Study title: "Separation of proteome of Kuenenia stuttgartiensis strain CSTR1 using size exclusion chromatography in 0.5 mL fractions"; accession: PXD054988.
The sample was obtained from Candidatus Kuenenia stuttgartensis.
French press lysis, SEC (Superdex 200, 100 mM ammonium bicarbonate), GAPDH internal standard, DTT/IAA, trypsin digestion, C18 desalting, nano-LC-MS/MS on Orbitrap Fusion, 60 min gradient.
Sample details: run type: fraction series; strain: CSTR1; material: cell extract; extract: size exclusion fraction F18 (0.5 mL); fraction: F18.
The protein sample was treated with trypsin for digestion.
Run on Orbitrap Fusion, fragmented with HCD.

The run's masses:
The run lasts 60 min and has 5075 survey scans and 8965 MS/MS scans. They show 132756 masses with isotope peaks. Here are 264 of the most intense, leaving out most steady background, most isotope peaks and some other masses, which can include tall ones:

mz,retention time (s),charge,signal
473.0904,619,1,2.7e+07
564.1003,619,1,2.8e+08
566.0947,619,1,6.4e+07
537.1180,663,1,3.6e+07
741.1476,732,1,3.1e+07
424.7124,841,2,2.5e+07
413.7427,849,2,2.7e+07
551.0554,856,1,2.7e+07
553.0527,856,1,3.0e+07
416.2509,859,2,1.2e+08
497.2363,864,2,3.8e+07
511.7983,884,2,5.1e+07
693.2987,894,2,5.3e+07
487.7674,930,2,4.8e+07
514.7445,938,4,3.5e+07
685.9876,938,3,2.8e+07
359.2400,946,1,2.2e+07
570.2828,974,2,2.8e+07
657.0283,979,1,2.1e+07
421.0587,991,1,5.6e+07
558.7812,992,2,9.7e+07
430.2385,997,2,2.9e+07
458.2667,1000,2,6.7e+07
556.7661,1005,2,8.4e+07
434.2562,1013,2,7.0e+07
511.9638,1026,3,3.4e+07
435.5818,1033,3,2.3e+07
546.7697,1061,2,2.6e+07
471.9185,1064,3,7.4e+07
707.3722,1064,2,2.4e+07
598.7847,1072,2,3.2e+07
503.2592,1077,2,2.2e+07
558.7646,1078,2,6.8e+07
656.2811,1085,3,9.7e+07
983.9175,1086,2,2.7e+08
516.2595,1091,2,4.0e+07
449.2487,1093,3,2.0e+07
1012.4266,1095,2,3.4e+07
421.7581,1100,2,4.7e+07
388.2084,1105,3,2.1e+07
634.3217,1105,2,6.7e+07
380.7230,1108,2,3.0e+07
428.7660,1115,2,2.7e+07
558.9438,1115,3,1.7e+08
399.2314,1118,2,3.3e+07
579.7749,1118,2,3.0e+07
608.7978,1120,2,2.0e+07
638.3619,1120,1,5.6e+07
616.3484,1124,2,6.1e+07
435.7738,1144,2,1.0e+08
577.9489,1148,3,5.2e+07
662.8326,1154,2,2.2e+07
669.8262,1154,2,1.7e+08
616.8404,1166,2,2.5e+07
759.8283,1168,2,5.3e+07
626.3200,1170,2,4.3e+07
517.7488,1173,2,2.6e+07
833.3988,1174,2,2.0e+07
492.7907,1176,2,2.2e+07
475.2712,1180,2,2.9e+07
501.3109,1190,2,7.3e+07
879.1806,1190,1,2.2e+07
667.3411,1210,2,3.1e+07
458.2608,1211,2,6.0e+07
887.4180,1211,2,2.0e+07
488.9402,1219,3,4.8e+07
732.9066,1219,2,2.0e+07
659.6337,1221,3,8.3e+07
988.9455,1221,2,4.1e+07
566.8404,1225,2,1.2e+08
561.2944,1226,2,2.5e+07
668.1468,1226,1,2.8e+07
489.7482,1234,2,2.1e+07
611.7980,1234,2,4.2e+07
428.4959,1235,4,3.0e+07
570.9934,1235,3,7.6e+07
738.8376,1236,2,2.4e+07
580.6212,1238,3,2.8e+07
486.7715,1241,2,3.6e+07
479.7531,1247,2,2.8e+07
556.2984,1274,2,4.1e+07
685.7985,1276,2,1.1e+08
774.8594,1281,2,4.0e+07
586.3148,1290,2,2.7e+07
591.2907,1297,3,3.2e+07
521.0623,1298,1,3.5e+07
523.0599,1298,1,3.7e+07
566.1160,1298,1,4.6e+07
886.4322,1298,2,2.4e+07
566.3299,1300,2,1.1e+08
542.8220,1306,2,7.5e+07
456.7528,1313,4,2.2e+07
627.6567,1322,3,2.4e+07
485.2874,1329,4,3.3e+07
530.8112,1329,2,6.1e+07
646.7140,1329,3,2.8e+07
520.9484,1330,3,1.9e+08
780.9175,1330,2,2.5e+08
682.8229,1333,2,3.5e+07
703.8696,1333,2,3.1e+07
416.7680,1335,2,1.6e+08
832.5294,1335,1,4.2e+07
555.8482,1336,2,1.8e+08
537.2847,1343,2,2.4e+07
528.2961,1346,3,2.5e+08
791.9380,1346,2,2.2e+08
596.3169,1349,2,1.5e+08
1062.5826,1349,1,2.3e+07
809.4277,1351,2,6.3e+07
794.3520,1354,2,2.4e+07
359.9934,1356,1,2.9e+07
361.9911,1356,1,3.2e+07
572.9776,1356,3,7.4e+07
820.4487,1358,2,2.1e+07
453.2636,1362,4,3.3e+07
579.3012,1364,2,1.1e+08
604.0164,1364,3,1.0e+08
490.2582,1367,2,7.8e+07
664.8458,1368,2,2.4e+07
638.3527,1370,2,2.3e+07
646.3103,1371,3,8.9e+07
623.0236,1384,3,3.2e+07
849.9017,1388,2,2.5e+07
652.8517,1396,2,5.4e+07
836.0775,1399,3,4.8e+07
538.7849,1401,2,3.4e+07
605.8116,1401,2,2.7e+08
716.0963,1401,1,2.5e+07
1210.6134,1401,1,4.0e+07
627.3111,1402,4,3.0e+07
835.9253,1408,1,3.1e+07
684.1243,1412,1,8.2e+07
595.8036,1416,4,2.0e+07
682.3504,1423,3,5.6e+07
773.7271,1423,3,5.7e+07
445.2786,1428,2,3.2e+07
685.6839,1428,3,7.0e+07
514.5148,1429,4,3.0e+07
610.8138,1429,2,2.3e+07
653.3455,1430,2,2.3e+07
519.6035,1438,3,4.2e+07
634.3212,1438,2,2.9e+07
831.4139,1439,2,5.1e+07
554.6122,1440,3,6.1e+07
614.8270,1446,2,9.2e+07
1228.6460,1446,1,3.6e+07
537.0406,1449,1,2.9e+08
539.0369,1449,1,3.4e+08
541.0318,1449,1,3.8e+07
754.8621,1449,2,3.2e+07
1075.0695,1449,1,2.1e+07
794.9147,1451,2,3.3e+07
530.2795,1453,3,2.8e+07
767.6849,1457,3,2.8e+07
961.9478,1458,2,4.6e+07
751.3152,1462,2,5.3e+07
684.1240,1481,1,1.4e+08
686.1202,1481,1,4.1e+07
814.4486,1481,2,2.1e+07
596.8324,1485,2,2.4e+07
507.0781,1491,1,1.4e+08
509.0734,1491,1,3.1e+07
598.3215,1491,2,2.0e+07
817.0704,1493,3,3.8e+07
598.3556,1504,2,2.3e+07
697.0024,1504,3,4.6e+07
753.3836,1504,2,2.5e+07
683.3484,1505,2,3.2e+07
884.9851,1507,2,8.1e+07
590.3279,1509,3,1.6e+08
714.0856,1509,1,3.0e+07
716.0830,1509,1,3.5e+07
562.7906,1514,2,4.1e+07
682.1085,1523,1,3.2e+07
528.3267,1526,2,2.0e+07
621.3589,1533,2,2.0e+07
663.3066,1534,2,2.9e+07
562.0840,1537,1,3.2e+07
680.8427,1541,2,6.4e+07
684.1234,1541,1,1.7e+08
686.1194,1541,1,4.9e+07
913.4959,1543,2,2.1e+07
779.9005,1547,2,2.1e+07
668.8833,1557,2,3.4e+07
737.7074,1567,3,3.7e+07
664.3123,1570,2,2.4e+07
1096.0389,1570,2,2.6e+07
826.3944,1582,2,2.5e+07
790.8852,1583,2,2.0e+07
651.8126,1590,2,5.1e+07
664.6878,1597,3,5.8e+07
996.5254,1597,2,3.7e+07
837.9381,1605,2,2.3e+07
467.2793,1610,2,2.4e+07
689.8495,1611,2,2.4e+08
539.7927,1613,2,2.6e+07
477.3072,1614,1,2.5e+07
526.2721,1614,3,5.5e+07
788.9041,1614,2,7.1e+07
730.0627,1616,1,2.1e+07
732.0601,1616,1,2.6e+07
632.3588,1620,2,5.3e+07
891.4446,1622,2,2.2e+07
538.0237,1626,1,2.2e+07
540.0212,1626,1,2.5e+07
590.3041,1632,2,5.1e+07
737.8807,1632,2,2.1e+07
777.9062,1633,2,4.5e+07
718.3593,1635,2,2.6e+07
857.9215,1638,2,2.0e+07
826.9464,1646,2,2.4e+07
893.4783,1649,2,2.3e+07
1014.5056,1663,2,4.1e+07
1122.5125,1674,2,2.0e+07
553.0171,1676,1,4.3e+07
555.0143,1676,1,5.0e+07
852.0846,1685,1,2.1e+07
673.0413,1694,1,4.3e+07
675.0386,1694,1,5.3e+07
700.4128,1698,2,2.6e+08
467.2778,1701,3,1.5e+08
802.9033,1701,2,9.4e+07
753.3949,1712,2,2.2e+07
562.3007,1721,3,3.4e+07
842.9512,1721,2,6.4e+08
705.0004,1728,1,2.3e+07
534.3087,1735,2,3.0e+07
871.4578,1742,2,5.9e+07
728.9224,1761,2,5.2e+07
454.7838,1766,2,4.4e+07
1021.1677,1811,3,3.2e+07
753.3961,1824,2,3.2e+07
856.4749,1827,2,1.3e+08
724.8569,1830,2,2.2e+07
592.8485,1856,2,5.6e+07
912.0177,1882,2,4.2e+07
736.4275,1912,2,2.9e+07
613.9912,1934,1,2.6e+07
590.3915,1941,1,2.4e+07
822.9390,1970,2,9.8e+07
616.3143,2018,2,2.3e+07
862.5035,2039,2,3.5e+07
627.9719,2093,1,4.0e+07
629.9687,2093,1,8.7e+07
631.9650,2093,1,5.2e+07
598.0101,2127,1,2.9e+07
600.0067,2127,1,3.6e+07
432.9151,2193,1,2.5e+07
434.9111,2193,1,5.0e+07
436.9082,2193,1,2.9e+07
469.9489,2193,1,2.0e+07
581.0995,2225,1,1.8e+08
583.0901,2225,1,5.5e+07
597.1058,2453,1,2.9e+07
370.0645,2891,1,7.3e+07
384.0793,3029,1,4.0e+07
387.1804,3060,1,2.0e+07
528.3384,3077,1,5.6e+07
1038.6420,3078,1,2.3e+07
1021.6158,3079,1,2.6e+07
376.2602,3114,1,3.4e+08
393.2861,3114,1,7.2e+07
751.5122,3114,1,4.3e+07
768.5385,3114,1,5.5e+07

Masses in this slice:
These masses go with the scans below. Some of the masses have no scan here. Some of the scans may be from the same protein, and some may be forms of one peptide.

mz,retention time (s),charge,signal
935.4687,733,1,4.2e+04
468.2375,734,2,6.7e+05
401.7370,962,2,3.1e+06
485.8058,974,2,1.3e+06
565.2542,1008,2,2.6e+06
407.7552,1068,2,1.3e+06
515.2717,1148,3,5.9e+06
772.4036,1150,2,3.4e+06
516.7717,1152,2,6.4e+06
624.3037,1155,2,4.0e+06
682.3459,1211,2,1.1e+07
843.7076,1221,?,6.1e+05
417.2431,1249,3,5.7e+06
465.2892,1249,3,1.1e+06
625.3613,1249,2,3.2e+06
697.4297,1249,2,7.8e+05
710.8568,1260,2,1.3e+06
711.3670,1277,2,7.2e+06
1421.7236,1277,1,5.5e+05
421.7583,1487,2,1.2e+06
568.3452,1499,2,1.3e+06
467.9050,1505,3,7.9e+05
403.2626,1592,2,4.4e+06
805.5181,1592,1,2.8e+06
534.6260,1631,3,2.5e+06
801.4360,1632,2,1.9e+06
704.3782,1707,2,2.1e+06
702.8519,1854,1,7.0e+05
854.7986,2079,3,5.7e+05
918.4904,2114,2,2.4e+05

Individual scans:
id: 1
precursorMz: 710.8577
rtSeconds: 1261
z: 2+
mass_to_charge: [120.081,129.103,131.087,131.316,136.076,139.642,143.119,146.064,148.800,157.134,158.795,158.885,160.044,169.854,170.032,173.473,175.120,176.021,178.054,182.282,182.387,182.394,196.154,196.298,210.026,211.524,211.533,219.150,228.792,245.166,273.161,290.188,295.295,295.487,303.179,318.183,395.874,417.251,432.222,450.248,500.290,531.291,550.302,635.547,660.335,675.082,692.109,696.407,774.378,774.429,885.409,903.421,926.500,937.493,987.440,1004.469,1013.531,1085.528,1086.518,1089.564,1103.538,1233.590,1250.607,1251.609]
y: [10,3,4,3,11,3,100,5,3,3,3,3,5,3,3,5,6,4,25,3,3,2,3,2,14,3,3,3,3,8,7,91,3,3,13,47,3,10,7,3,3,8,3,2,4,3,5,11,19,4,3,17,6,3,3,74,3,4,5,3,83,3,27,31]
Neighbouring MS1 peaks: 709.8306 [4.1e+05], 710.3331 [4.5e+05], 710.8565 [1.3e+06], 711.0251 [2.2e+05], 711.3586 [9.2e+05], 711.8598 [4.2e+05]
Top candidate: [Carbamidomethyl]-IFVTENEVEQR, probability 0.75
Source protein: Trigger factor (tig, A0A6G7GXQ7, Kuenenia stuttgartiensis), if the peptide is right
Fragment ions:
120.081	imm. F
143.119	a1
175.120	y1
290.188	a2
303.179	y2
318.183	b2
417.251	b3
432.222	y3
500.290	b4-H2O
531.291	y4
660.335	y5
774.378	y6
885.409	y7-H2O
903.421	y7
987.440	y8-NH3
1004.469	y8
1085.528	y9-H2O
1086.518	y9-NH3
1103.538	y9
1233.590	y10-NH3
1250.607	y10
1251.609	y10 M+1

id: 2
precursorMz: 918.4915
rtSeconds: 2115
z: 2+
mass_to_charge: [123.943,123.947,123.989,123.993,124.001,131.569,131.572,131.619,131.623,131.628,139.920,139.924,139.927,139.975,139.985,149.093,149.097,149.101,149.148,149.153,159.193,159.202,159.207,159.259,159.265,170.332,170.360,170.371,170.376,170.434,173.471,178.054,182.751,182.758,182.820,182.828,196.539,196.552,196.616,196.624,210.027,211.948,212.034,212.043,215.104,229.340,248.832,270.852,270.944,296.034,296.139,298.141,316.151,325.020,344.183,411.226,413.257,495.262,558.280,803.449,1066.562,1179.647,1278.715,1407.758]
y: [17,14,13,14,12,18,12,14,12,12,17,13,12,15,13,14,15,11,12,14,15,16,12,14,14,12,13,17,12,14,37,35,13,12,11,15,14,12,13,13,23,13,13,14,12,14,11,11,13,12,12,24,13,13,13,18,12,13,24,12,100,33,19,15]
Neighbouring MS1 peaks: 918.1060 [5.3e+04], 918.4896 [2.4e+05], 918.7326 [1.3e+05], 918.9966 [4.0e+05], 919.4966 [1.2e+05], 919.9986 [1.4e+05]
Top candidate: DVTLEVLPVFEVGQYK, probability 0.90
Source protein: Trigger factor (tig, A0A6G7GXQ7, Kuenenia stuttgartiensis)
Fragment ions:
215.104	b2
298.141	b3-H2O
316.151	b3
344.183	internal TLE
411.226	b4-H2O
495.262	y4
558.280	b5
1066.562	y9
1179.647	y10
1278.715	y11
1407.758	y12

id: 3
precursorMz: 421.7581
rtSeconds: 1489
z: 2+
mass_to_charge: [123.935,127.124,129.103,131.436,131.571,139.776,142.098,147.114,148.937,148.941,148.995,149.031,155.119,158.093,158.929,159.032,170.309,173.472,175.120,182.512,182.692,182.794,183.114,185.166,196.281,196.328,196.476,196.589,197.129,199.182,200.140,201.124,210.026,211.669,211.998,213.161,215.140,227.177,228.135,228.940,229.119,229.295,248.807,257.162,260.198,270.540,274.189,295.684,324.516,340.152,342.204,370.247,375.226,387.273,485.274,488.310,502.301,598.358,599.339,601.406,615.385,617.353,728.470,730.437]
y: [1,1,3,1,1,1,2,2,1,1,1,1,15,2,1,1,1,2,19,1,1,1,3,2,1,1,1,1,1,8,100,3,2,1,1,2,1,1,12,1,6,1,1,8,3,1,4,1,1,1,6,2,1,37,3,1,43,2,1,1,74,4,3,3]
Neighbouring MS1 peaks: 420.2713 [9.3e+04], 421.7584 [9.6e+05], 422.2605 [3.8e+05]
Top candidate: NLIVEVR, probability 0.80
Source protein: Outer membrane protein assembly factor BamA (Omp85, Q1Q7I2, Kuenenia stuttgartiensis), if the peptide is right
Fragment ions:
158.093	y1-NH3
175.120	y1
185.166	internal IV-CO
199.182	internal LI-CO
200.140	a2
201.124	internal VE-CO
213.161	internal IV
227.177	internal LI
228.135	b2
229.119	internal VE
257.162	y2-NH3
274.189	y2
342.204	internal IVE
485.274	y4-NH3
502.301	y4
598.358	y5-NH3
615.385	y5
728.470	y6

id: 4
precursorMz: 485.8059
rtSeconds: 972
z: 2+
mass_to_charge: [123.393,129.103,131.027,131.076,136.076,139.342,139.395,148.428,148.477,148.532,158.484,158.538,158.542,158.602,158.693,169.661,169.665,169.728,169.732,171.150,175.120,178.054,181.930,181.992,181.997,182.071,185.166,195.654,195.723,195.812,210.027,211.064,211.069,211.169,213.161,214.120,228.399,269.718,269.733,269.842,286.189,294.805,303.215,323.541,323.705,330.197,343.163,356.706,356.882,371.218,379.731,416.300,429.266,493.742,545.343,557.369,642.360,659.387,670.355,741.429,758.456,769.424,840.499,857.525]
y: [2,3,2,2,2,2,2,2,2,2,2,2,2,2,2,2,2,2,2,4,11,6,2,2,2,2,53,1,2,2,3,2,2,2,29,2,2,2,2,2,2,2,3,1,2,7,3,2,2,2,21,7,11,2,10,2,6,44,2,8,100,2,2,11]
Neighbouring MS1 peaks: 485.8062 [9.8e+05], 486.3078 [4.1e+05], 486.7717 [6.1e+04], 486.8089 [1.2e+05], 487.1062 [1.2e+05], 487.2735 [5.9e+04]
Top candidate: LVVNEIKR, probability 0.99
Source protein: Trigger factor (tig, A0A6G7GXQ7, Kuenenia stuttgartiensis)
Fragment ions:
175.120	y1
185.166	a2
213.161	b2
214.120	internal VN
286.189	y2-NH3
303.215	y2
330.197	y5(2+)
343.163	internal VNE
371.218	y6-NH3(2+)
379.731	y6(2+)
416.300	y3
429.266	y7(2+)
545.343	y4
642.360	y5-NH3
659.387	y5
741.429	y6-NH3
758.456	y6
840.499	y7-NH3
857.525	y7

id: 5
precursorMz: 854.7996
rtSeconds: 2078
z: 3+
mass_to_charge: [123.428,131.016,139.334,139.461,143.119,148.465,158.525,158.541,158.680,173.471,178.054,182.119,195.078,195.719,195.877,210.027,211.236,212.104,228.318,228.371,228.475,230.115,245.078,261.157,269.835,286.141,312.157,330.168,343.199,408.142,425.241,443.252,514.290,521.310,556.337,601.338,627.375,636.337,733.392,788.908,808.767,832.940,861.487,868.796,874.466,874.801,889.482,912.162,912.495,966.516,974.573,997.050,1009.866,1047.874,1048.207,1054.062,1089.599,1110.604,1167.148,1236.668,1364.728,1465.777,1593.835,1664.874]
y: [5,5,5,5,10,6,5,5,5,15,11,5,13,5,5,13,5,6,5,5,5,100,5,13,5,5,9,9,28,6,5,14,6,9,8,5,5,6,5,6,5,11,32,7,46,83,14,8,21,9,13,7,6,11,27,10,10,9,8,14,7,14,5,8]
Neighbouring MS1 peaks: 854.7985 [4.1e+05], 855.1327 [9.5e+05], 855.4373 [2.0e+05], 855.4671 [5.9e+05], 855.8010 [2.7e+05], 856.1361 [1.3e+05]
Top candidate: TQILDTLLAQTQFDLPKDFINK, probability 0.99
Source protein: Trigger factor (tig, A0A6G7GXQ7, Kuenenia stuttgartiensis)
Fragment ions:
212.104	b2-H2O
230.115	b2
261.157	y2
312.157	internal LDT-H2O
330.168	internal LDT
343.199	b3
443.252	internal ILDT
521.310	y4
601.338	internal PKDFI
636.337	y5
733.392	y12(2+)
788.908	y13-NH3(2+)
832.940	y14(2+)
861.487	y7
889.482	y15(2+)
974.573	y8
1054.062	y18(2+)
1089.599	y9
1110.604	y19(2+)
1167.148	y20(2+)
1236.668	y10
1364.728	y11
1465.777	y12
1593.835	y13
1664.874	y14

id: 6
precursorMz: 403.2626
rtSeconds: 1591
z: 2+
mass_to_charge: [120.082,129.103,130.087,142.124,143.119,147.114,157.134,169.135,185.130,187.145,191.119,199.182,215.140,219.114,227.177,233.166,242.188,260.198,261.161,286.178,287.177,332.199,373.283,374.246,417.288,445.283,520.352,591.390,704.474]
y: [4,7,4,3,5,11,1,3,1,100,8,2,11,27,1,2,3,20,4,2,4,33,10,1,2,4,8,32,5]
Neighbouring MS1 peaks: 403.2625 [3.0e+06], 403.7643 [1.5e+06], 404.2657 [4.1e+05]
Top candidate: TLAFLLK, probability 0.99
Source protein: Trigger factor (tig, A0A6G7GXQ7, Kuenenia stuttgartiensis)
Fragment ions:
120.082	imm. F
129.103	y1-H2O
130.087	y1-NH3
147.114	y1
157.134	internal LA-CO
185.130	internal LA
187.145	a2
191.119	internal AF-CO
199.182	internal LL-CO
215.140	b2
219.114	internal AF
227.177	internal LL
233.166	internal FL-CO
242.188	y2-H2O
260.198	y2
261.161	internal FL
286.178	b3
332.199	internal LAF
373.283	y3
374.246	internal FLL
445.283	internal LAFL
520.352	y4
591.390	y5
704.474	y6

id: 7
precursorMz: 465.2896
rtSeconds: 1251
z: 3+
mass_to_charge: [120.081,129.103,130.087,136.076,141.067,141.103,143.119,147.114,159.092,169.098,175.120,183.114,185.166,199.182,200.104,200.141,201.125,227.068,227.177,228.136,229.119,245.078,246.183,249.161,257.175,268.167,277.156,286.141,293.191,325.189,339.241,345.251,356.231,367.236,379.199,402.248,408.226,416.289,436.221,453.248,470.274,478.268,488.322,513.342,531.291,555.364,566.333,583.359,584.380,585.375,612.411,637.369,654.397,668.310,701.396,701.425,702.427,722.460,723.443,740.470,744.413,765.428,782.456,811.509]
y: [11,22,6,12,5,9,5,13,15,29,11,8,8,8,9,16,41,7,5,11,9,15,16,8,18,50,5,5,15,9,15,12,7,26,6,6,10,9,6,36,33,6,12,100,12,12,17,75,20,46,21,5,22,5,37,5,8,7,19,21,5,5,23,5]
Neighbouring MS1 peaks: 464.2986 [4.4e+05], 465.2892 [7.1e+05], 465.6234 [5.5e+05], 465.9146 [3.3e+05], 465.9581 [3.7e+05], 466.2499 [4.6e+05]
Top candidate: KNINIAQVPAVVK, probability 0.99
Source protein: PepSY domain-containing protein (KsCSTR_12210, Q1PY86, Kuenenia stuttgartiensis)
Fragment ions:
129.103	y1-H2O
130.087	y1-NH3
141.103	internal PA-CO
147.114	y1
169.098	internal PA
200.104	internal AQ
200.141	internal NI-CO
228.136	internal NI
246.183	y2
257.175	y5(2+)
268.167	internal VPA
325.189	internal QVP
345.251	y3
356.231	b3
367.236	internal VPAV
416.289	y4
453.248	b4-NH3
470.274	b4
513.342	y5
555.364	a5
566.333	b5-NH3
583.359	b5
612.411	y6
637.369	b6-NH3
654.397	b6
723.443	y7-NH3
740.470	y7
765.428	b7-NH3
782.456	b7
811.509	y8

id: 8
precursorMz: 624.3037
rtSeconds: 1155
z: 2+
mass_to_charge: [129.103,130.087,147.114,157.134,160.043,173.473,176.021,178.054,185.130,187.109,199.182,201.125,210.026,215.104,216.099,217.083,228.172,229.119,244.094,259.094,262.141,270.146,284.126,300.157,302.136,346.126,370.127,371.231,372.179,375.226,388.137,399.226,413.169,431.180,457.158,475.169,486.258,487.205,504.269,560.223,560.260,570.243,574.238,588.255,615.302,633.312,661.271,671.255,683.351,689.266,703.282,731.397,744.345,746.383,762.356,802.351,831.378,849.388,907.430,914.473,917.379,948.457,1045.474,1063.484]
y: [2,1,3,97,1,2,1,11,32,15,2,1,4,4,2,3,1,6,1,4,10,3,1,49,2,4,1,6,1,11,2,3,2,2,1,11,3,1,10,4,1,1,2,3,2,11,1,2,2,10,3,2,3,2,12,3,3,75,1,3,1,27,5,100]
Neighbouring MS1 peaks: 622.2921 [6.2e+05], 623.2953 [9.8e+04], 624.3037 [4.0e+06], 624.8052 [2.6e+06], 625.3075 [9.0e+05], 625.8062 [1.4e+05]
Top candidate: AIDVSEEEIDK, probability 0.99
Source protein: Trigger factor (tig, A0A6G7GXQ7, Kuenenia stuttgartiensis)
Fragment ions:
129.103	y1-H2O
130.087	y1-NH3
147.114	y1
157.134	a2
185.130	b2
187.109	internal VS
201.125	internal ID-CO
215.104	internal DV
217.083	internal SE
229.119	internal ID
259.094	internal EE
262.141	y2
284.126	internal DVS-H2O
300.157	b3
302.136	internal DVS
346.126	internal SEE
370.127	internal EEE-H2O
371.231	a4
372.179	internal EEI
375.226	y3
388.137	internal EEE
399.226	b4
431.180	internal DVSE
475.169	internal SEEE
486.258	b5
487.205	internal EEID
504.269	y4
615.302	b6
633.312	y5
744.345	b7
762.356	y6
831.378	y7-H2O
849.388	y7
948.457	y8
1045.474	y9-H2O
1063.484	y9

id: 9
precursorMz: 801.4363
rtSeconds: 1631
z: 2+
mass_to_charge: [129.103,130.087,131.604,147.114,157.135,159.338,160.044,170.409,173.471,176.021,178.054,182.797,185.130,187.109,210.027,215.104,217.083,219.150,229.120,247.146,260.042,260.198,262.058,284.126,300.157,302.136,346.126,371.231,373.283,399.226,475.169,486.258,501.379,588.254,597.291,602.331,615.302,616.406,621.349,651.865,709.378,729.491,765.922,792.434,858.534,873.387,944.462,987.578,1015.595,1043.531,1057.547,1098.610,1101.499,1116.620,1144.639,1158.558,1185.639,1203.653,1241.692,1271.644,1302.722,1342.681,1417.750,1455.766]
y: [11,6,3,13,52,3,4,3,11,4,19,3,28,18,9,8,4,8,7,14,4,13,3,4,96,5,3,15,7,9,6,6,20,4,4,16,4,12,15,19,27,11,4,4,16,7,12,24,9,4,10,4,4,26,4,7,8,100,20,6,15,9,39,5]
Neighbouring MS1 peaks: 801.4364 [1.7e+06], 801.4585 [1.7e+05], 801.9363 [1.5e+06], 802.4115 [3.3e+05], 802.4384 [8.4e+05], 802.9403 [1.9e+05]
Relative to scan 8, this peptide measures about 354.27 Da heavier. Shared peaks include scan 8's b2, b3, b4, b5, b6 and y1. Shifted by that mass: scan 8's y2 to 616.406 (y5 here), y3 to 729.491 (y6 here), y4 to 858.534 (y7 here), y5 to 987.578 (y8 here), y6 to 1116.620 (y9 here).
Top candidate: AIDVSEEEIDKLLK, probability 0.99
Source protein: Trigger factor (tig, A0A6G7GXQ7, Kuenenia stuttgartiensis)
Fragment ions:
129.103	y1-H2O
130.087	y1-NH3
147.114	y1
157.135	a2
185.130	b2
187.109	internal VS
215.104	internal DV
217.083	internal SE
229.120	internal ID
260.198	y2
284.126	internal DVS-H2O
300.157	b3
302.136	internal DVS
346.126	internal SEE
371.231	a4
373.283	y3
399.226	b4
475.169	internal SEEE
486.258	b5
501.379	y4
597.291	b6-H2O
602.331	y10(2+)
615.302	b6
616.406	y5
651.865	y11(2+)
709.378	y12(2+)
729.491	y6
765.922	y13(2+)
792.434	prec-H2O(2+)
858.534	y7
873.387	b8
987.578	y8
1098.610	y9-H2O
1101.499	b10
1116.620	y9
1185.639	y10-H2O
1203.653	y10
1302.722	y11
1342.681	b12
1417.750	y12
1455.766	b13

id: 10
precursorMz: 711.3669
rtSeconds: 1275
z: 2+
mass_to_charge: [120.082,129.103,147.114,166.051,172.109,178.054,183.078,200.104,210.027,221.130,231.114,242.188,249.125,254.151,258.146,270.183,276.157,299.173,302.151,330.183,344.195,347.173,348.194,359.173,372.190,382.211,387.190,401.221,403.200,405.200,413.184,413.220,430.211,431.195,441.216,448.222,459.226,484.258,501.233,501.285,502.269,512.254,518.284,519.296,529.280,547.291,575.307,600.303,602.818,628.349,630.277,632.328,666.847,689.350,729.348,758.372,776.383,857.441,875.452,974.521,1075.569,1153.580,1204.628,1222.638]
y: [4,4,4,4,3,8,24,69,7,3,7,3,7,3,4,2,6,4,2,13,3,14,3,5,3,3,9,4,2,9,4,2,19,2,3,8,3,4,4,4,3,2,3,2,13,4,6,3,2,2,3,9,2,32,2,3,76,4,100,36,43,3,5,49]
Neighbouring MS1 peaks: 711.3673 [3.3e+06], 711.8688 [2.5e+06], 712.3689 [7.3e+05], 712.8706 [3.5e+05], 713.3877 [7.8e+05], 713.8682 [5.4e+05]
Top candidate: AQFTVVSGGGIEEK, probability 0.99
Source protein: Trigger factor (tig, A0A6G7GXQ7, Kuenenia stuttgartiensis)
Fragment ions:
120.082	imm. F
129.103	y1-H2O
147.114	y1
172.109	a2
183.078	b2-NH3
200.104	b2
221.130	internal FT-CO
231.114	internal FT-H2O
249.125	internal FT
258.146	y2-H2O
276.157	y2
330.183	internal FTV-H2O
347.173	b3
348.194	internal FTV
387.190	y3-H2O
405.200	y3
430.211	b4-H2O
431.195	b4-NH3
448.222	b4
518.284	y4
519.296	a5
529.280	b5-H2O
547.291	b5
575.307	y5
602.818	y12-H2O(2+)
628.349	b6-H2O
632.328	y6
666.847	y13-H2O(2+)
689.350	y7
758.372	y8-H2O
776.383	y8
857.441	y9-H2O
875.452	y9
974.521	y10
1075.569	y11
1204.628	y12-H2O
1222.638	y12

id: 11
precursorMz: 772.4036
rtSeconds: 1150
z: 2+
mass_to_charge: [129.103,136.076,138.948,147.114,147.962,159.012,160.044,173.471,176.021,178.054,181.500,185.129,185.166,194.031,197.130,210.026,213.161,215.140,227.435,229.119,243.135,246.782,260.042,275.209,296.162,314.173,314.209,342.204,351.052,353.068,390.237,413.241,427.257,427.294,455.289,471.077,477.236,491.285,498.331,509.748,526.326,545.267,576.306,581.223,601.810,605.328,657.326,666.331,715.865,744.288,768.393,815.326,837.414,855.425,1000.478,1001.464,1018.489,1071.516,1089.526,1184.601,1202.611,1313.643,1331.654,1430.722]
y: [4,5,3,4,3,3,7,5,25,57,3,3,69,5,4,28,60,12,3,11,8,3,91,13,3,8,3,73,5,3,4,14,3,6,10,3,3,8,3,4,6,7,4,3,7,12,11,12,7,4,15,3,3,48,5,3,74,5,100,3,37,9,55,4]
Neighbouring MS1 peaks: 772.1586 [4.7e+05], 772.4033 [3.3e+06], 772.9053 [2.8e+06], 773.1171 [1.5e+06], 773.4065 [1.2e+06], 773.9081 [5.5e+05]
Top candidate: IVEIAYSYNTDKK, probability 0.99
Source protein: Trigger factor (tig, A0A6G7GXQ7, Kuenenia stuttgartiensis)
Fragment ions:
129.103	y1-H2O
136.076	imm. Y
147.114	y1
185.129	internal IA
185.166	a2
213.161	b2
215.140	internal EI-CO
229.119	internal VE
243.135	internal EI
275.209	y2
296.162	internal EIA-H2O
314.173	internal EIA
314.209	a3
342.204	b3
390.237	y3
413.241	internal VEIA
427.294	a4
455.289	b4
477.236	internal EIAY
491.285	y4
498.331	a5
509.748	y8(2+)
526.326	b5
545.267	y9(2+)
601.810	y10(2+)
605.328	y5
657.326	y11-H2O(2+)
666.331	y11(2+)
715.865	y12(2+)
768.393	y6
837.414	y7-H2O
855.425	y7
1000.478	y8-H2O
1001.464	y8-NH3
1018.489	y8
1071.516	y9-H2O
1089.526	y9
1184.601	y10-H2O
1202.611	y10
1313.643	y11-H2O
1331.654	y11
1430.722	y12

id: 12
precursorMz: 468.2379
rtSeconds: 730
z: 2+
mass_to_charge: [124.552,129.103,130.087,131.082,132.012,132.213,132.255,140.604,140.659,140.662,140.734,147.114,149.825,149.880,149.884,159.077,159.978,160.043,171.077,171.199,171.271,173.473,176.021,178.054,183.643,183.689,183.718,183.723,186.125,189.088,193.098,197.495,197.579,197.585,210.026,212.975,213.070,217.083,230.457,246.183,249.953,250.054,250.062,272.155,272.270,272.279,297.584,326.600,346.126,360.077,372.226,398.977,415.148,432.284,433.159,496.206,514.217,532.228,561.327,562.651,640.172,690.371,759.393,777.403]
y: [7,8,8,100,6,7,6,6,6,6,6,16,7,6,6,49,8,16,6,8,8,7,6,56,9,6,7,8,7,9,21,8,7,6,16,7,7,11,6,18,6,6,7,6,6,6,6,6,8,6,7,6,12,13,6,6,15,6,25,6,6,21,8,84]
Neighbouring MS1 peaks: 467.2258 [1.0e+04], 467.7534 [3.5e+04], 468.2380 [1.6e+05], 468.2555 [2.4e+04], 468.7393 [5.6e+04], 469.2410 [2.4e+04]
Top candidate: SASEESVVK, probability 0.99
Source protein: Trigger factor (tig, A0A6G7GXQ7, Kuenenia stuttgartiensis)
Fragment ions:
129.103	y1-H2O
130.087	y1-NH3
131.082	a2
147.114	y1
159.077	b2
189.088	internal SE-CO
217.083	internal SE
246.183	y2
346.126	internal SEE
432.284	y4
433.159	internal SEES
561.327	y5
690.371	y6
759.393	y7-H2O
777.403	y7

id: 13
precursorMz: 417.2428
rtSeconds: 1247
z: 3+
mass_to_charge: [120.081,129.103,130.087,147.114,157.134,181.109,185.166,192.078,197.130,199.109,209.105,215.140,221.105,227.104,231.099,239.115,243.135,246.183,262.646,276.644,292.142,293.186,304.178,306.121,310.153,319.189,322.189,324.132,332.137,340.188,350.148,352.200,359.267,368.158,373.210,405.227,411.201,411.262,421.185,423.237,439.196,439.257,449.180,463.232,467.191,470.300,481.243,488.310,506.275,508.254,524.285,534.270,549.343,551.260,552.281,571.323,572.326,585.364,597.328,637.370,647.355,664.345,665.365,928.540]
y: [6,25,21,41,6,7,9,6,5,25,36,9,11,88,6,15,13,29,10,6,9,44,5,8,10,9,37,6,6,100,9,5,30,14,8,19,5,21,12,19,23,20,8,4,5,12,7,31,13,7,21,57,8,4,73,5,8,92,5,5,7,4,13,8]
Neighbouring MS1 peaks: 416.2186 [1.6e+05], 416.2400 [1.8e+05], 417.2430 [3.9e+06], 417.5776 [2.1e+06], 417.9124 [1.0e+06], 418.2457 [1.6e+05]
Top candidate: IAHTEIPELVK, probability 0.99
Source protein: Trigger factor (tig, A0A6G7GXQ7, Kuenenia stuttgartiensis)
Fragment ions:
129.103	y1-H2O
130.087	y1-NH3
147.114	y1
157.134	a2
181.109	internal AH-CO
199.109	internal PE-CO
209.105	internal AH
215.140	internal EI-CO
221.105	internal HT-H2O
227.104	internal PE
231.099	internal TE
239.115	internal HT
243.135	internal EI
246.183	y2
276.644	b5(2+)
292.142	internal AHT-H2O
293.186	y5(2+)
304.178	b3-H2O
310.153	internal AHT
322.189	b3
340.188	internal EIP
350.148	internal HTE-H2O
359.267	y3
368.158	internal HTE
405.227	b4-H2O
423.237	b4
439.196	internal AHTE
439.257	internal PELV
470.300	y4-H2O
481.243	internal HTEI
488.310	y4
524.285	a5
534.270	b5-H2O
552.281	b5
585.364	y5
637.370	a6
647.355	b6-H2O
665.365	b6
928.540	y8

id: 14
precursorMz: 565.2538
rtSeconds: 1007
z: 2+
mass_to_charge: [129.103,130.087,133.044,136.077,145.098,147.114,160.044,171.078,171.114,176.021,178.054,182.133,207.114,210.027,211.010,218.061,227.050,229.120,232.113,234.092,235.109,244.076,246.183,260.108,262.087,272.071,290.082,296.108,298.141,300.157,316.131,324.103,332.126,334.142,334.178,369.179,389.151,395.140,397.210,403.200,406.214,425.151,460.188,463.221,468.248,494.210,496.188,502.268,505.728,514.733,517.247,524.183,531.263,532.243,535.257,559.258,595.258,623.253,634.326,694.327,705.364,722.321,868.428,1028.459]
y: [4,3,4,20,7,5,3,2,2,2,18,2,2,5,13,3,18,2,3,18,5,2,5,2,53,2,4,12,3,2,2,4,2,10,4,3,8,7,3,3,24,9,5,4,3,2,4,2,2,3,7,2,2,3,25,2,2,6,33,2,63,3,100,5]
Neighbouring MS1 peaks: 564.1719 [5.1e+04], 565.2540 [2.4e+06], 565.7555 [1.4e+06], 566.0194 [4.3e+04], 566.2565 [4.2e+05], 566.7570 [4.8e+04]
Top candidate: TC[Carbamidomethyl]YAVEC[Carbamidomethyl]VK, probability 0.99
Source protein: PepSY domain-containing protein (KsCSTR_12210, Q1PY86, Kuenenia stuttgartiensis)
Fragment ions:
129.103	y1-H2O
130.087	y1-NH3
133.044	imm. C(cam)
136.077	imm. Y
147.114	y1
171.114	internal AV
207.114	internal YA-CO
229.120	internal VE
232.113	internal C[Carbamidomethyl]V-CO
234.092	a2
235.109	internal YA
244.076	b2-H2O
246.183	y2
260.108	internal C[Carbamidomethyl]V
262.087	b2
272.071	internal EC[Carbamidomethyl]-H2O
290.082	internal EC[Carbamidomethyl]
296.108	internal C[Carbamidomethyl]Y-CO
300.157	internal AVE
324.103	internal C[Carbamidomethyl]Y
334.178	internal YAV
389.151	internal VEC[Carbamidomethyl]
395.140	internal C[Carbamidomethyl]YA
406.214	y3
425.151	b3
460.188	internal AVEC[Carbamidomethyl]
463.221	internal YAVE
494.210	internal C[Carbamidomethyl]YAV
496.188	b4
505.728	y8-H2O(2+)
514.733	y8(2+)
517.247	y4-H2O
535.257	y4
595.258	b5
634.326	y5
705.364	y6
868.428	y7
1028.459	y8

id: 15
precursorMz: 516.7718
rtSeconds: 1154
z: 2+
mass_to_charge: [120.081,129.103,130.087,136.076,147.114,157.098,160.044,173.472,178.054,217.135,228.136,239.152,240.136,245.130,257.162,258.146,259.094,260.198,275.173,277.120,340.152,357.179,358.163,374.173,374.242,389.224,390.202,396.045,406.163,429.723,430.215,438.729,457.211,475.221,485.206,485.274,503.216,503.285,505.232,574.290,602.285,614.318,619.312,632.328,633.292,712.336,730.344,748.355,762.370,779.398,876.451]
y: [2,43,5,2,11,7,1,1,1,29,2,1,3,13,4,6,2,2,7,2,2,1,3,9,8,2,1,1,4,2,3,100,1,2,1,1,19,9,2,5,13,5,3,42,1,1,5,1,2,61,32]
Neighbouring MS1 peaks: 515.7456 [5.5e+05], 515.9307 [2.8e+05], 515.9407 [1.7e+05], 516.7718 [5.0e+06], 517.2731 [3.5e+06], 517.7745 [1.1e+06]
Top candidate: GVPFEEVQK, probability 0.99
Source protein: Trigger factor (tig, A0A6G7GXQ7, Kuenenia stuttgartiensis)
Fragment ions:
120.081	imm. F
129.103	a2
130.087	y1-NH3
147.114	y1
157.098	b2
217.135	internal PF-CO
228.136	internal VQ
245.130	internal PF
257.162	y2-H2O
258.146	y2-NH3
259.094	internal EE
275.173	y2
277.120	internal FE
340.152	internal EEV-H2O
357.179	internal EVQ
358.163	internal EEV
374.173	internal PFE
374.242	y3
390.202	y6(2+)
406.163	internal FEE
429.723	y7-H2O(2+)
430.215	y7-NH3(2+)
438.729	y7(2+)
485.274	y4-H2O
503.216	internal PFEE
503.285	y4
505.232	internal FEEV
602.285	internal PFEEV
614.318	y5-H2O
632.328	y5
730.344	internal PFEEVQ
762.370	y6-NH3
779.398	y6
876.451	y7

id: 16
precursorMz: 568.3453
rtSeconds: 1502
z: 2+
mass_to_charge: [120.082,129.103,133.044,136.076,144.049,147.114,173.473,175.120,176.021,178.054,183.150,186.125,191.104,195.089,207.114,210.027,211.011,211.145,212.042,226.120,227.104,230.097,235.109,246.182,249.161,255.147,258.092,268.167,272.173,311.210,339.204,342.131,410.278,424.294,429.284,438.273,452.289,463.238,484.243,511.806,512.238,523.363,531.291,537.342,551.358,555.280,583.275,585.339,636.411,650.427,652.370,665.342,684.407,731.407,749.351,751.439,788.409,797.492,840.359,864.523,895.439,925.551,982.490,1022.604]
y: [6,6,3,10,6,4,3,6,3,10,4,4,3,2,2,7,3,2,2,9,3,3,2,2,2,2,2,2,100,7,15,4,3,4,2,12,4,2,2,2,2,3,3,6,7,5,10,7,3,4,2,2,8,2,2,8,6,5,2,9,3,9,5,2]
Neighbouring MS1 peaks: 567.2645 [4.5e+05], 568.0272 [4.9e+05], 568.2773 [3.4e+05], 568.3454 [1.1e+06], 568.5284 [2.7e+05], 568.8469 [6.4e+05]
Top candidate: LPGALVVVDPR, probability 0.99
Source protein: Small ribosomal subunit protein uS2 (rpsB, Q1Q2J5, Kuenenia stuttgartiensis)
Fragment ions:
175.120	y1
183.150	a2
211.145	b2
226.120	internal PGA
255.147	y2-NH3
268.167	b3
272.173	y2
311.210	a4
339.204	b4
424.294	a5
438.273	internal PGALV
452.289	b5
511.806	y10(2+)
523.363	a6
537.342	internal PGALVV
551.358	b6
585.339	y5
650.427	b7
684.407	y6
797.492	y7
864.523	b9
925.551	y9
1022.604	y10
Likely co-fragmented peptide: APEDGLPC[Carbamidomethyl]VAYIGHGGAGHYVK (4+, m/z 567.78): y1 147.114, y2 246.182, b6 583.275, y8 788.409, b8 840.359, y10 982.490

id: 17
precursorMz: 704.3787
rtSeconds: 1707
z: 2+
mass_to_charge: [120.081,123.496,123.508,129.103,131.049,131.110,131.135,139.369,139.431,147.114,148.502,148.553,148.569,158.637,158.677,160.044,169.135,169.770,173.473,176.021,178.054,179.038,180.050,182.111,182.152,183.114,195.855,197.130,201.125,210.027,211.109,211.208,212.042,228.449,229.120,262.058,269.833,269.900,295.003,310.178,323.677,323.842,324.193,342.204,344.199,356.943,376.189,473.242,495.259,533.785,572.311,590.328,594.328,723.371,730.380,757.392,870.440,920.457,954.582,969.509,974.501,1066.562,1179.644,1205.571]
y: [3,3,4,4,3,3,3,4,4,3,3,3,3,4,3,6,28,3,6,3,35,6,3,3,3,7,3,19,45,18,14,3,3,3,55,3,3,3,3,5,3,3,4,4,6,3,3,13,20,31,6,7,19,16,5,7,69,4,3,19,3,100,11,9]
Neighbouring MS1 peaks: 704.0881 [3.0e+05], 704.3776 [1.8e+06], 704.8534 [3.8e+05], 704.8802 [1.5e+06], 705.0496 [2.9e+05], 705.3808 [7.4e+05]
Relative to scan 2, this peptide measures about 428.23 Da lighter. The peaks in common include scan 2's y4, y9 and y10.
Top candidate: EVLPVFEVGQYK, probability 0.99
Source protein: Trigger factor (tig, A0A6G7GXQ7, Kuenenia stuttgartiensis)
Fragment ions:
120.081	imm. F
129.103	y1-H2O
147.114	y1
169.135	internal PV-CO
197.130	internal PV
201.125	a2
211.109	b2-H2O
229.120	b2
310.178	y2
324.193	b3-H2O
342.204	b3
344.199	internal PVF
376.189	internal VFE
473.242	internal PVFE
495.259	y4
533.785	y9(2+)
572.311	internal PVFEV
590.328	y10(2+)
594.328	y5
723.371	y6
870.440	y7
969.509	y8
1066.562	y9
1179.644	y10

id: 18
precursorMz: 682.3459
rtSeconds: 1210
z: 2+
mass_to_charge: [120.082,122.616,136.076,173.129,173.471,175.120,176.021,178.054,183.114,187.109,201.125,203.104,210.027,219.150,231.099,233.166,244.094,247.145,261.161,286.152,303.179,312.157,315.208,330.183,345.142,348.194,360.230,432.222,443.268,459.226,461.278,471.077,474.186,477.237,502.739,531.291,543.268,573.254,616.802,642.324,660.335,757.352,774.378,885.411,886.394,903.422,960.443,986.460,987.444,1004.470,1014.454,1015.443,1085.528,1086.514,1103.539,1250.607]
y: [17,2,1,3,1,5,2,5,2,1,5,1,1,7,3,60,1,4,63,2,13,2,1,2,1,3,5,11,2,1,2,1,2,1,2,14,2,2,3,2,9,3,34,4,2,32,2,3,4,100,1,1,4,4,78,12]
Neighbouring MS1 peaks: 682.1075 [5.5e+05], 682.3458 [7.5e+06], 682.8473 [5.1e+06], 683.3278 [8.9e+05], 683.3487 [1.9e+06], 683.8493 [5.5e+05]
Top candidate: IFVTENEVEQR, probability 0.99
Source protein: Trigger factor (tig, A0A6G7GXQ7, Kuenenia stuttgartiensis)
Fragment ions:
120.082	imm. F
173.129	internal VT-CO
175.120	y1
183.114	internal VT-H2O
201.125	internal VT
203.104	internal TE-CO
219.150	internal FV-CO
231.099	internal TE
233.166	a2
244.094	internal EN
247.145	internal FV
261.161	b2
286.152	y2-NH3
303.179	y2
330.183	internal FVT-H2O
345.142	internal TEN
348.194	internal FVT
360.230	b3
432.222	y3
443.268	b4-H2O
461.278	b4
474.186	internal TENE
477.237	internal FVTE
502.739	y8(2+)
531.291	y4
543.268	y9-H2O(2+)
616.802	y10-H2O(2+)
642.324	y5-H2O
660.335	y5
757.352	y6-NH3
774.378	y6
885.411	y7-H2O
886.394	y7-NH3
903.422	y7
986.460	y8-H2O
987.444	y8-NH3
1004.470	y8
1085.528	y9-H2O
1086.514	y9-NH3
1103.539	y9
1250.607	y10

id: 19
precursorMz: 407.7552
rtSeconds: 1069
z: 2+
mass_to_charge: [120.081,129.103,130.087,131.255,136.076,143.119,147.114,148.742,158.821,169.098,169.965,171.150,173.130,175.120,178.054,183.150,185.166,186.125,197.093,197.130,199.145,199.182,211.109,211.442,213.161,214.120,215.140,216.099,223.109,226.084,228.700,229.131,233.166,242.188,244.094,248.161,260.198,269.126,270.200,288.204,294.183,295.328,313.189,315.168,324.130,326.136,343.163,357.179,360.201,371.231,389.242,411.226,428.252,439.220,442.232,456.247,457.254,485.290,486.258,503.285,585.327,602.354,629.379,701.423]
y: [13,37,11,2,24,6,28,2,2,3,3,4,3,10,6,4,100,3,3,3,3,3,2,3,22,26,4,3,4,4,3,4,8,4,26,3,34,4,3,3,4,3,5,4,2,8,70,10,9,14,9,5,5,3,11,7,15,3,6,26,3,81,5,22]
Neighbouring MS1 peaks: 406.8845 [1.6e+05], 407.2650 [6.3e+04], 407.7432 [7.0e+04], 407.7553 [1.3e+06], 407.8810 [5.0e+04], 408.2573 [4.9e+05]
Against scan 4, this peptide measures about 156.10 Da lighter. The peaks in common include that scan's b2. Shifted by that mass: scan 4's y2 to 147.114 (y1 here), y3 to 260.198 (y2 here), y4 to 389.242 (y3 here), y5 to 503.285 (y4 here), y6 to 602.354 (y5 here).
Top candidate: LVVNEIK, probability 0.99
Source protein: Trigger factor (tig, A0A6G7GXQ7, Kuenenia stuttgartiensis)
Fragment ions:
129.103	y1-H2O
130.087	y1-NH3
147.114	y1
171.150	internal VV-CO
185.166	a2
186.125	internal VN-CO
199.145	internal VV
213.161	b2
214.120	internal VN
216.099	internal NE-CO
226.084	internal NE-H2O
242.188	y2-H2O
244.094	internal NE
260.198	y2
313.189	internal VVN
343.163	internal VNE
357.179	internal NEI
371.231	y3-H2O
389.242	y3
442.232	internal VVNE
456.247	internal VNEI
486.258	y4-NH3
503.285	y4
585.327	y5-NH3
602.354	y5
701.423	y6

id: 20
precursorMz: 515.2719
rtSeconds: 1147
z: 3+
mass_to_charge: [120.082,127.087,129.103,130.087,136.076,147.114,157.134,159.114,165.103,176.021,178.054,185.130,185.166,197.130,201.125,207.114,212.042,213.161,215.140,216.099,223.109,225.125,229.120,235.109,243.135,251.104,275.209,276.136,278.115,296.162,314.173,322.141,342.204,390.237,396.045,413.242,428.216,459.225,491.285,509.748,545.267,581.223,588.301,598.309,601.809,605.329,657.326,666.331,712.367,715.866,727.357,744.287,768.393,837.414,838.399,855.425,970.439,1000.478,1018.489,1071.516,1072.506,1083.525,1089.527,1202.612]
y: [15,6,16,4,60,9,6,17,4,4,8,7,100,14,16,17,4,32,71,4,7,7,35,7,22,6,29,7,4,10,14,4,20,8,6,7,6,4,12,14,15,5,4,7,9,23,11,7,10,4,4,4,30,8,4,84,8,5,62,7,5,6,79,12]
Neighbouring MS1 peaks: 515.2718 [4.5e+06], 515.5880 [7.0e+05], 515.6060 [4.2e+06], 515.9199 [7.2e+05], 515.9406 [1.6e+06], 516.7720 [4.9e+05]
Same neutral mass as scan 11, at another charge and at about the same time. Recurring here: that scan's y8, y8(2+), y9, y9(2+), y10, y10(2+), y11(2+) and y12(2+).
Top candidate: IVEIAYSYNTDKK, probability 0.99
Source protein: Trigger factor (tig, A0A6G7GXQ7, Kuenenia stuttgartiensis)
Fragment ions:
129.103	y1-H2O
130.087	y1-NH3
136.076	imm. Y
147.114	y1
157.134	internal IA-CO
185.130	internal IA
185.166	a2
201.125	internal VE-CO
207.114	internal AY-CO
213.161	b2
215.140	internal EI-CO
216.099	internal NT
223.109	internal YS-CO
225.125	internal EI-H2O
229.120	internal VE
235.109	internal AY
243.135	internal EI
251.104	internal YS
275.209	y2
278.115	internal YN
296.162	internal EIA-H2O
314.173	internal EIA
322.141	internal AYS
342.204	b3
390.237	y3
413.242	internal VEIA
428.216	y7(2+)
459.225	internal NTDK
491.285	y4
509.748	y8(2+)
545.267	y9(2+)
588.301	y5-NH3
601.809	y10(2+)
605.329	y5
657.326	y11-H2O(2+)
666.331	y11(2+)
715.866	y12(2+)
768.393	y6
837.414	y7-H2O
838.399	y7-NH3
855.425	y7
1000.478	y8-H2O
1018.489	y8
1071.516	y9-H2O
1072.506	y9-NH3
1089.527	y9
1202.612	y10
Likely co-fragmented peptide: SVFQLNEEGQTHR (3+, m/z 515.59): y5 598.309, y6 727.357, y8 970.439, y9 1083.525

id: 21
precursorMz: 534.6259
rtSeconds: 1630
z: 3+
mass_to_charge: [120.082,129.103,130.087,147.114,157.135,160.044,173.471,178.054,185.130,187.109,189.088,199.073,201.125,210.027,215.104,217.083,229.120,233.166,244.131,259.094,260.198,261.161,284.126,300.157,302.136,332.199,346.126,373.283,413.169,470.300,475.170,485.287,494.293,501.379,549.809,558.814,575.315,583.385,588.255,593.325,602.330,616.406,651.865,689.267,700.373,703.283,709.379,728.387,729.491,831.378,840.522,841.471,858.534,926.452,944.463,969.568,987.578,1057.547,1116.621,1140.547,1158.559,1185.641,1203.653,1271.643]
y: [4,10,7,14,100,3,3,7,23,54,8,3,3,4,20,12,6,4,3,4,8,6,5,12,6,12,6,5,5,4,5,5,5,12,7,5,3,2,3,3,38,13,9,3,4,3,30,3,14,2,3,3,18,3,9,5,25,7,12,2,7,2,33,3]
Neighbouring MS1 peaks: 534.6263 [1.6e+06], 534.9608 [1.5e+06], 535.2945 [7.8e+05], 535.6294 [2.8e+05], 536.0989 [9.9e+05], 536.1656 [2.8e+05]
The same neutral mass as scan 9, at another charge and at about the same time. The peaks in common include scan 9's y6, y7, y8, y9, y10, y10(2+), y11(2+) and y12(2+).
Top candidate: AIDVSEEEIDKLLK, probability 0.99
Source protein: Trigger factor (tig, A0A6G7GXQ7, Kuenenia stuttgartiensis)
Fragment ions:
129.103	y1-H2O
130.087	y1-NH3
147.114	y1
157.135	a2
185.130	b2
187.109	internal VS
189.088	internal SE-CO
199.073	internal SE-H2O
201.125	internal ID-CO
215.104	internal DV
217.083	internal SE
229.120	internal ID
244.131	internal DK
259.094	internal EE
260.198	y2
284.126	internal DVS-H2O
300.157	b3
302.136	internal DVS
346.126	internal SEE
373.283	y3
470.300	internal IDKL
475.170	internal SEEE
485.287	y8-H2O(2+)
494.293	y8(2+)
501.379	y4
549.809	y9-H2O(2+)
558.814	y9(2+)
593.325	y10-H2O(2+)
602.330	y10(2+)
616.406	y5
651.865	y11(2+)
700.373	y12-H2O(2+)
709.379	y12(2+)
728.387	b13(2+)
729.491	y6
840.522	y7-H2O
858.534	y7
969.568	y8-H2O
987.578	y8
1116.621	y9
1185.641	y10-H2O
1203.653	y10

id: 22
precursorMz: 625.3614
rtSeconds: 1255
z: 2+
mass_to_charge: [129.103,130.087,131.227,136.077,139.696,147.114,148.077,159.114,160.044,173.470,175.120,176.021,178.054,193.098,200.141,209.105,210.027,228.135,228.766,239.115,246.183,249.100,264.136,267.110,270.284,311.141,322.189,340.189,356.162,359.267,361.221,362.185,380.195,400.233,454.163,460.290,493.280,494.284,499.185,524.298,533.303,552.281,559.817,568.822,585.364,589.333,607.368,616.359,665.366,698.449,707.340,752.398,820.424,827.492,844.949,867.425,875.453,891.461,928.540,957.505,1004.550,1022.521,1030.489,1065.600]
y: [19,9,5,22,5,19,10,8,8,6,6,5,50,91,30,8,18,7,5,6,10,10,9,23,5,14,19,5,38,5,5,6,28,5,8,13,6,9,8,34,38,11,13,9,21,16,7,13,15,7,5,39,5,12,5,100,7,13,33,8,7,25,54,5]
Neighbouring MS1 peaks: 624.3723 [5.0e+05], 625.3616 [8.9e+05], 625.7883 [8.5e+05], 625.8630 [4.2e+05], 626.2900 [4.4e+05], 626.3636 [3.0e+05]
The same neutral mass as scan 13, at another charge and at about the same time. Shared peaks include that scan's b3, b5, b6, y1, y2, y3, y5 and y8.
Top candidate: IAHTEIPELVK, probability 0.99
Source protein: Trigger factor (tig, A0A6G7GXQ7, Kuenenia stuttgartiensis)
Fragment ions:
129.103	y1-H2O
130.087	y1-NH3
147.114	y1
246.183	y2
322.189	b3
340.189	internal EIP
359.267	y3
524.298	y9-H2O(2+)
533.303	y9(2+)
552.281	b5
559.817	y10-H2O(2+)
568.822	y10(2+)
585.364	y5
616.359	prec-H2O(2+)
665.366	b6
698.449	y6
827.492	y7
891.461	b8
928.540	y8
1004.550	b9
1065.600	y9

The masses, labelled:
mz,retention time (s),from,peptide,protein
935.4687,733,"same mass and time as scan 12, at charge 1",SASEESVVK,tig
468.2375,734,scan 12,SASEESVVK,tig
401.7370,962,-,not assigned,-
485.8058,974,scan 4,LVVNEIKR,tig
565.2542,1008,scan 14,TC[Carbamidomethyl]YAVEC[Carbamidomethyl]VK,PepSY domain-containing protein (Q1PY86)
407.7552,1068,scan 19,LVVNEIK,tig
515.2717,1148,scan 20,IVEIAYSYNTDKK,tig
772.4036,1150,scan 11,IVEIAYSYNTDKK,tig
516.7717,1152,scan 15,GVPFEEVQK,tig
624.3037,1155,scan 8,AIDVSEEEIDK,tig
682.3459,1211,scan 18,IFVTENEVEQR,tig
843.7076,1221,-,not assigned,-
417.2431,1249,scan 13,IAHTEIPELVK,tig
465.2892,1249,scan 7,KNINIAQVPAVVK,PepSY domain-containing protein (Q1PY86)
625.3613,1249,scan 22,IAHTEIPELVK,tig
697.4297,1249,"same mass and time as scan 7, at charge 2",KNINIAQVPAVVK,PepSY domain-containing protein (Q1PY86)
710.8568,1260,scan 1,[Carbamidomethyl]-IFVTENEVEQR (uncertain),"tig, if the peptide is right"
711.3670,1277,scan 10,AQFTVVSGGGIEEK,tig
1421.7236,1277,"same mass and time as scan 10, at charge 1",AQFTVVSGGGIEEK,tig
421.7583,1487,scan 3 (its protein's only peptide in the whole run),NLIVEVR (uncertain),"Omp85, if the peptide is right (rests on one peptide)"
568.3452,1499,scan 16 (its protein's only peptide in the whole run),LPGALVVVDPR,rpsB (rests on one peptide)
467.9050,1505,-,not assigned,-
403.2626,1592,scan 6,TLAFLLK,tig
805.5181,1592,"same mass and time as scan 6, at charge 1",TLAFLLK,tig
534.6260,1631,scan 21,AIDVSEEEIDKLLK,tig
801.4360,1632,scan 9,AIDVSEEEIDKLLK,tig
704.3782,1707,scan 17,EVLPVFEVGQYK,tig
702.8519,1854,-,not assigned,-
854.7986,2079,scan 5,TQILDTLLAQTQFDLPKDFINK,tig
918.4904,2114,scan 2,DVTLEVLPVFEVGQYK,tig

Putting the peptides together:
- Scans 2, 4, 5, 6, 8, 9, 10, 11, 12, 13, 15, 17, 18, 19, 20, 21 and 22: 14 peptides of Trigger factor (tig, A0A6G7GXQ7, Kuenenia stuttgartiensis). These scans cover residues 110-125, 133-146, 153-166, 198-208, 243-250, 294-315, 332-340, 347-355, 372-395 and 419-425 of its 435 residues. Scan 1 may belong here too.
- Scans 7 and 14: 2 peptides of PepSY domain-containing protein (KsCSTR_12210, Q1PY86, Kuenenia stuttgartiensis). These scans cover residues 10-22 and 46-54 of its 86 residues.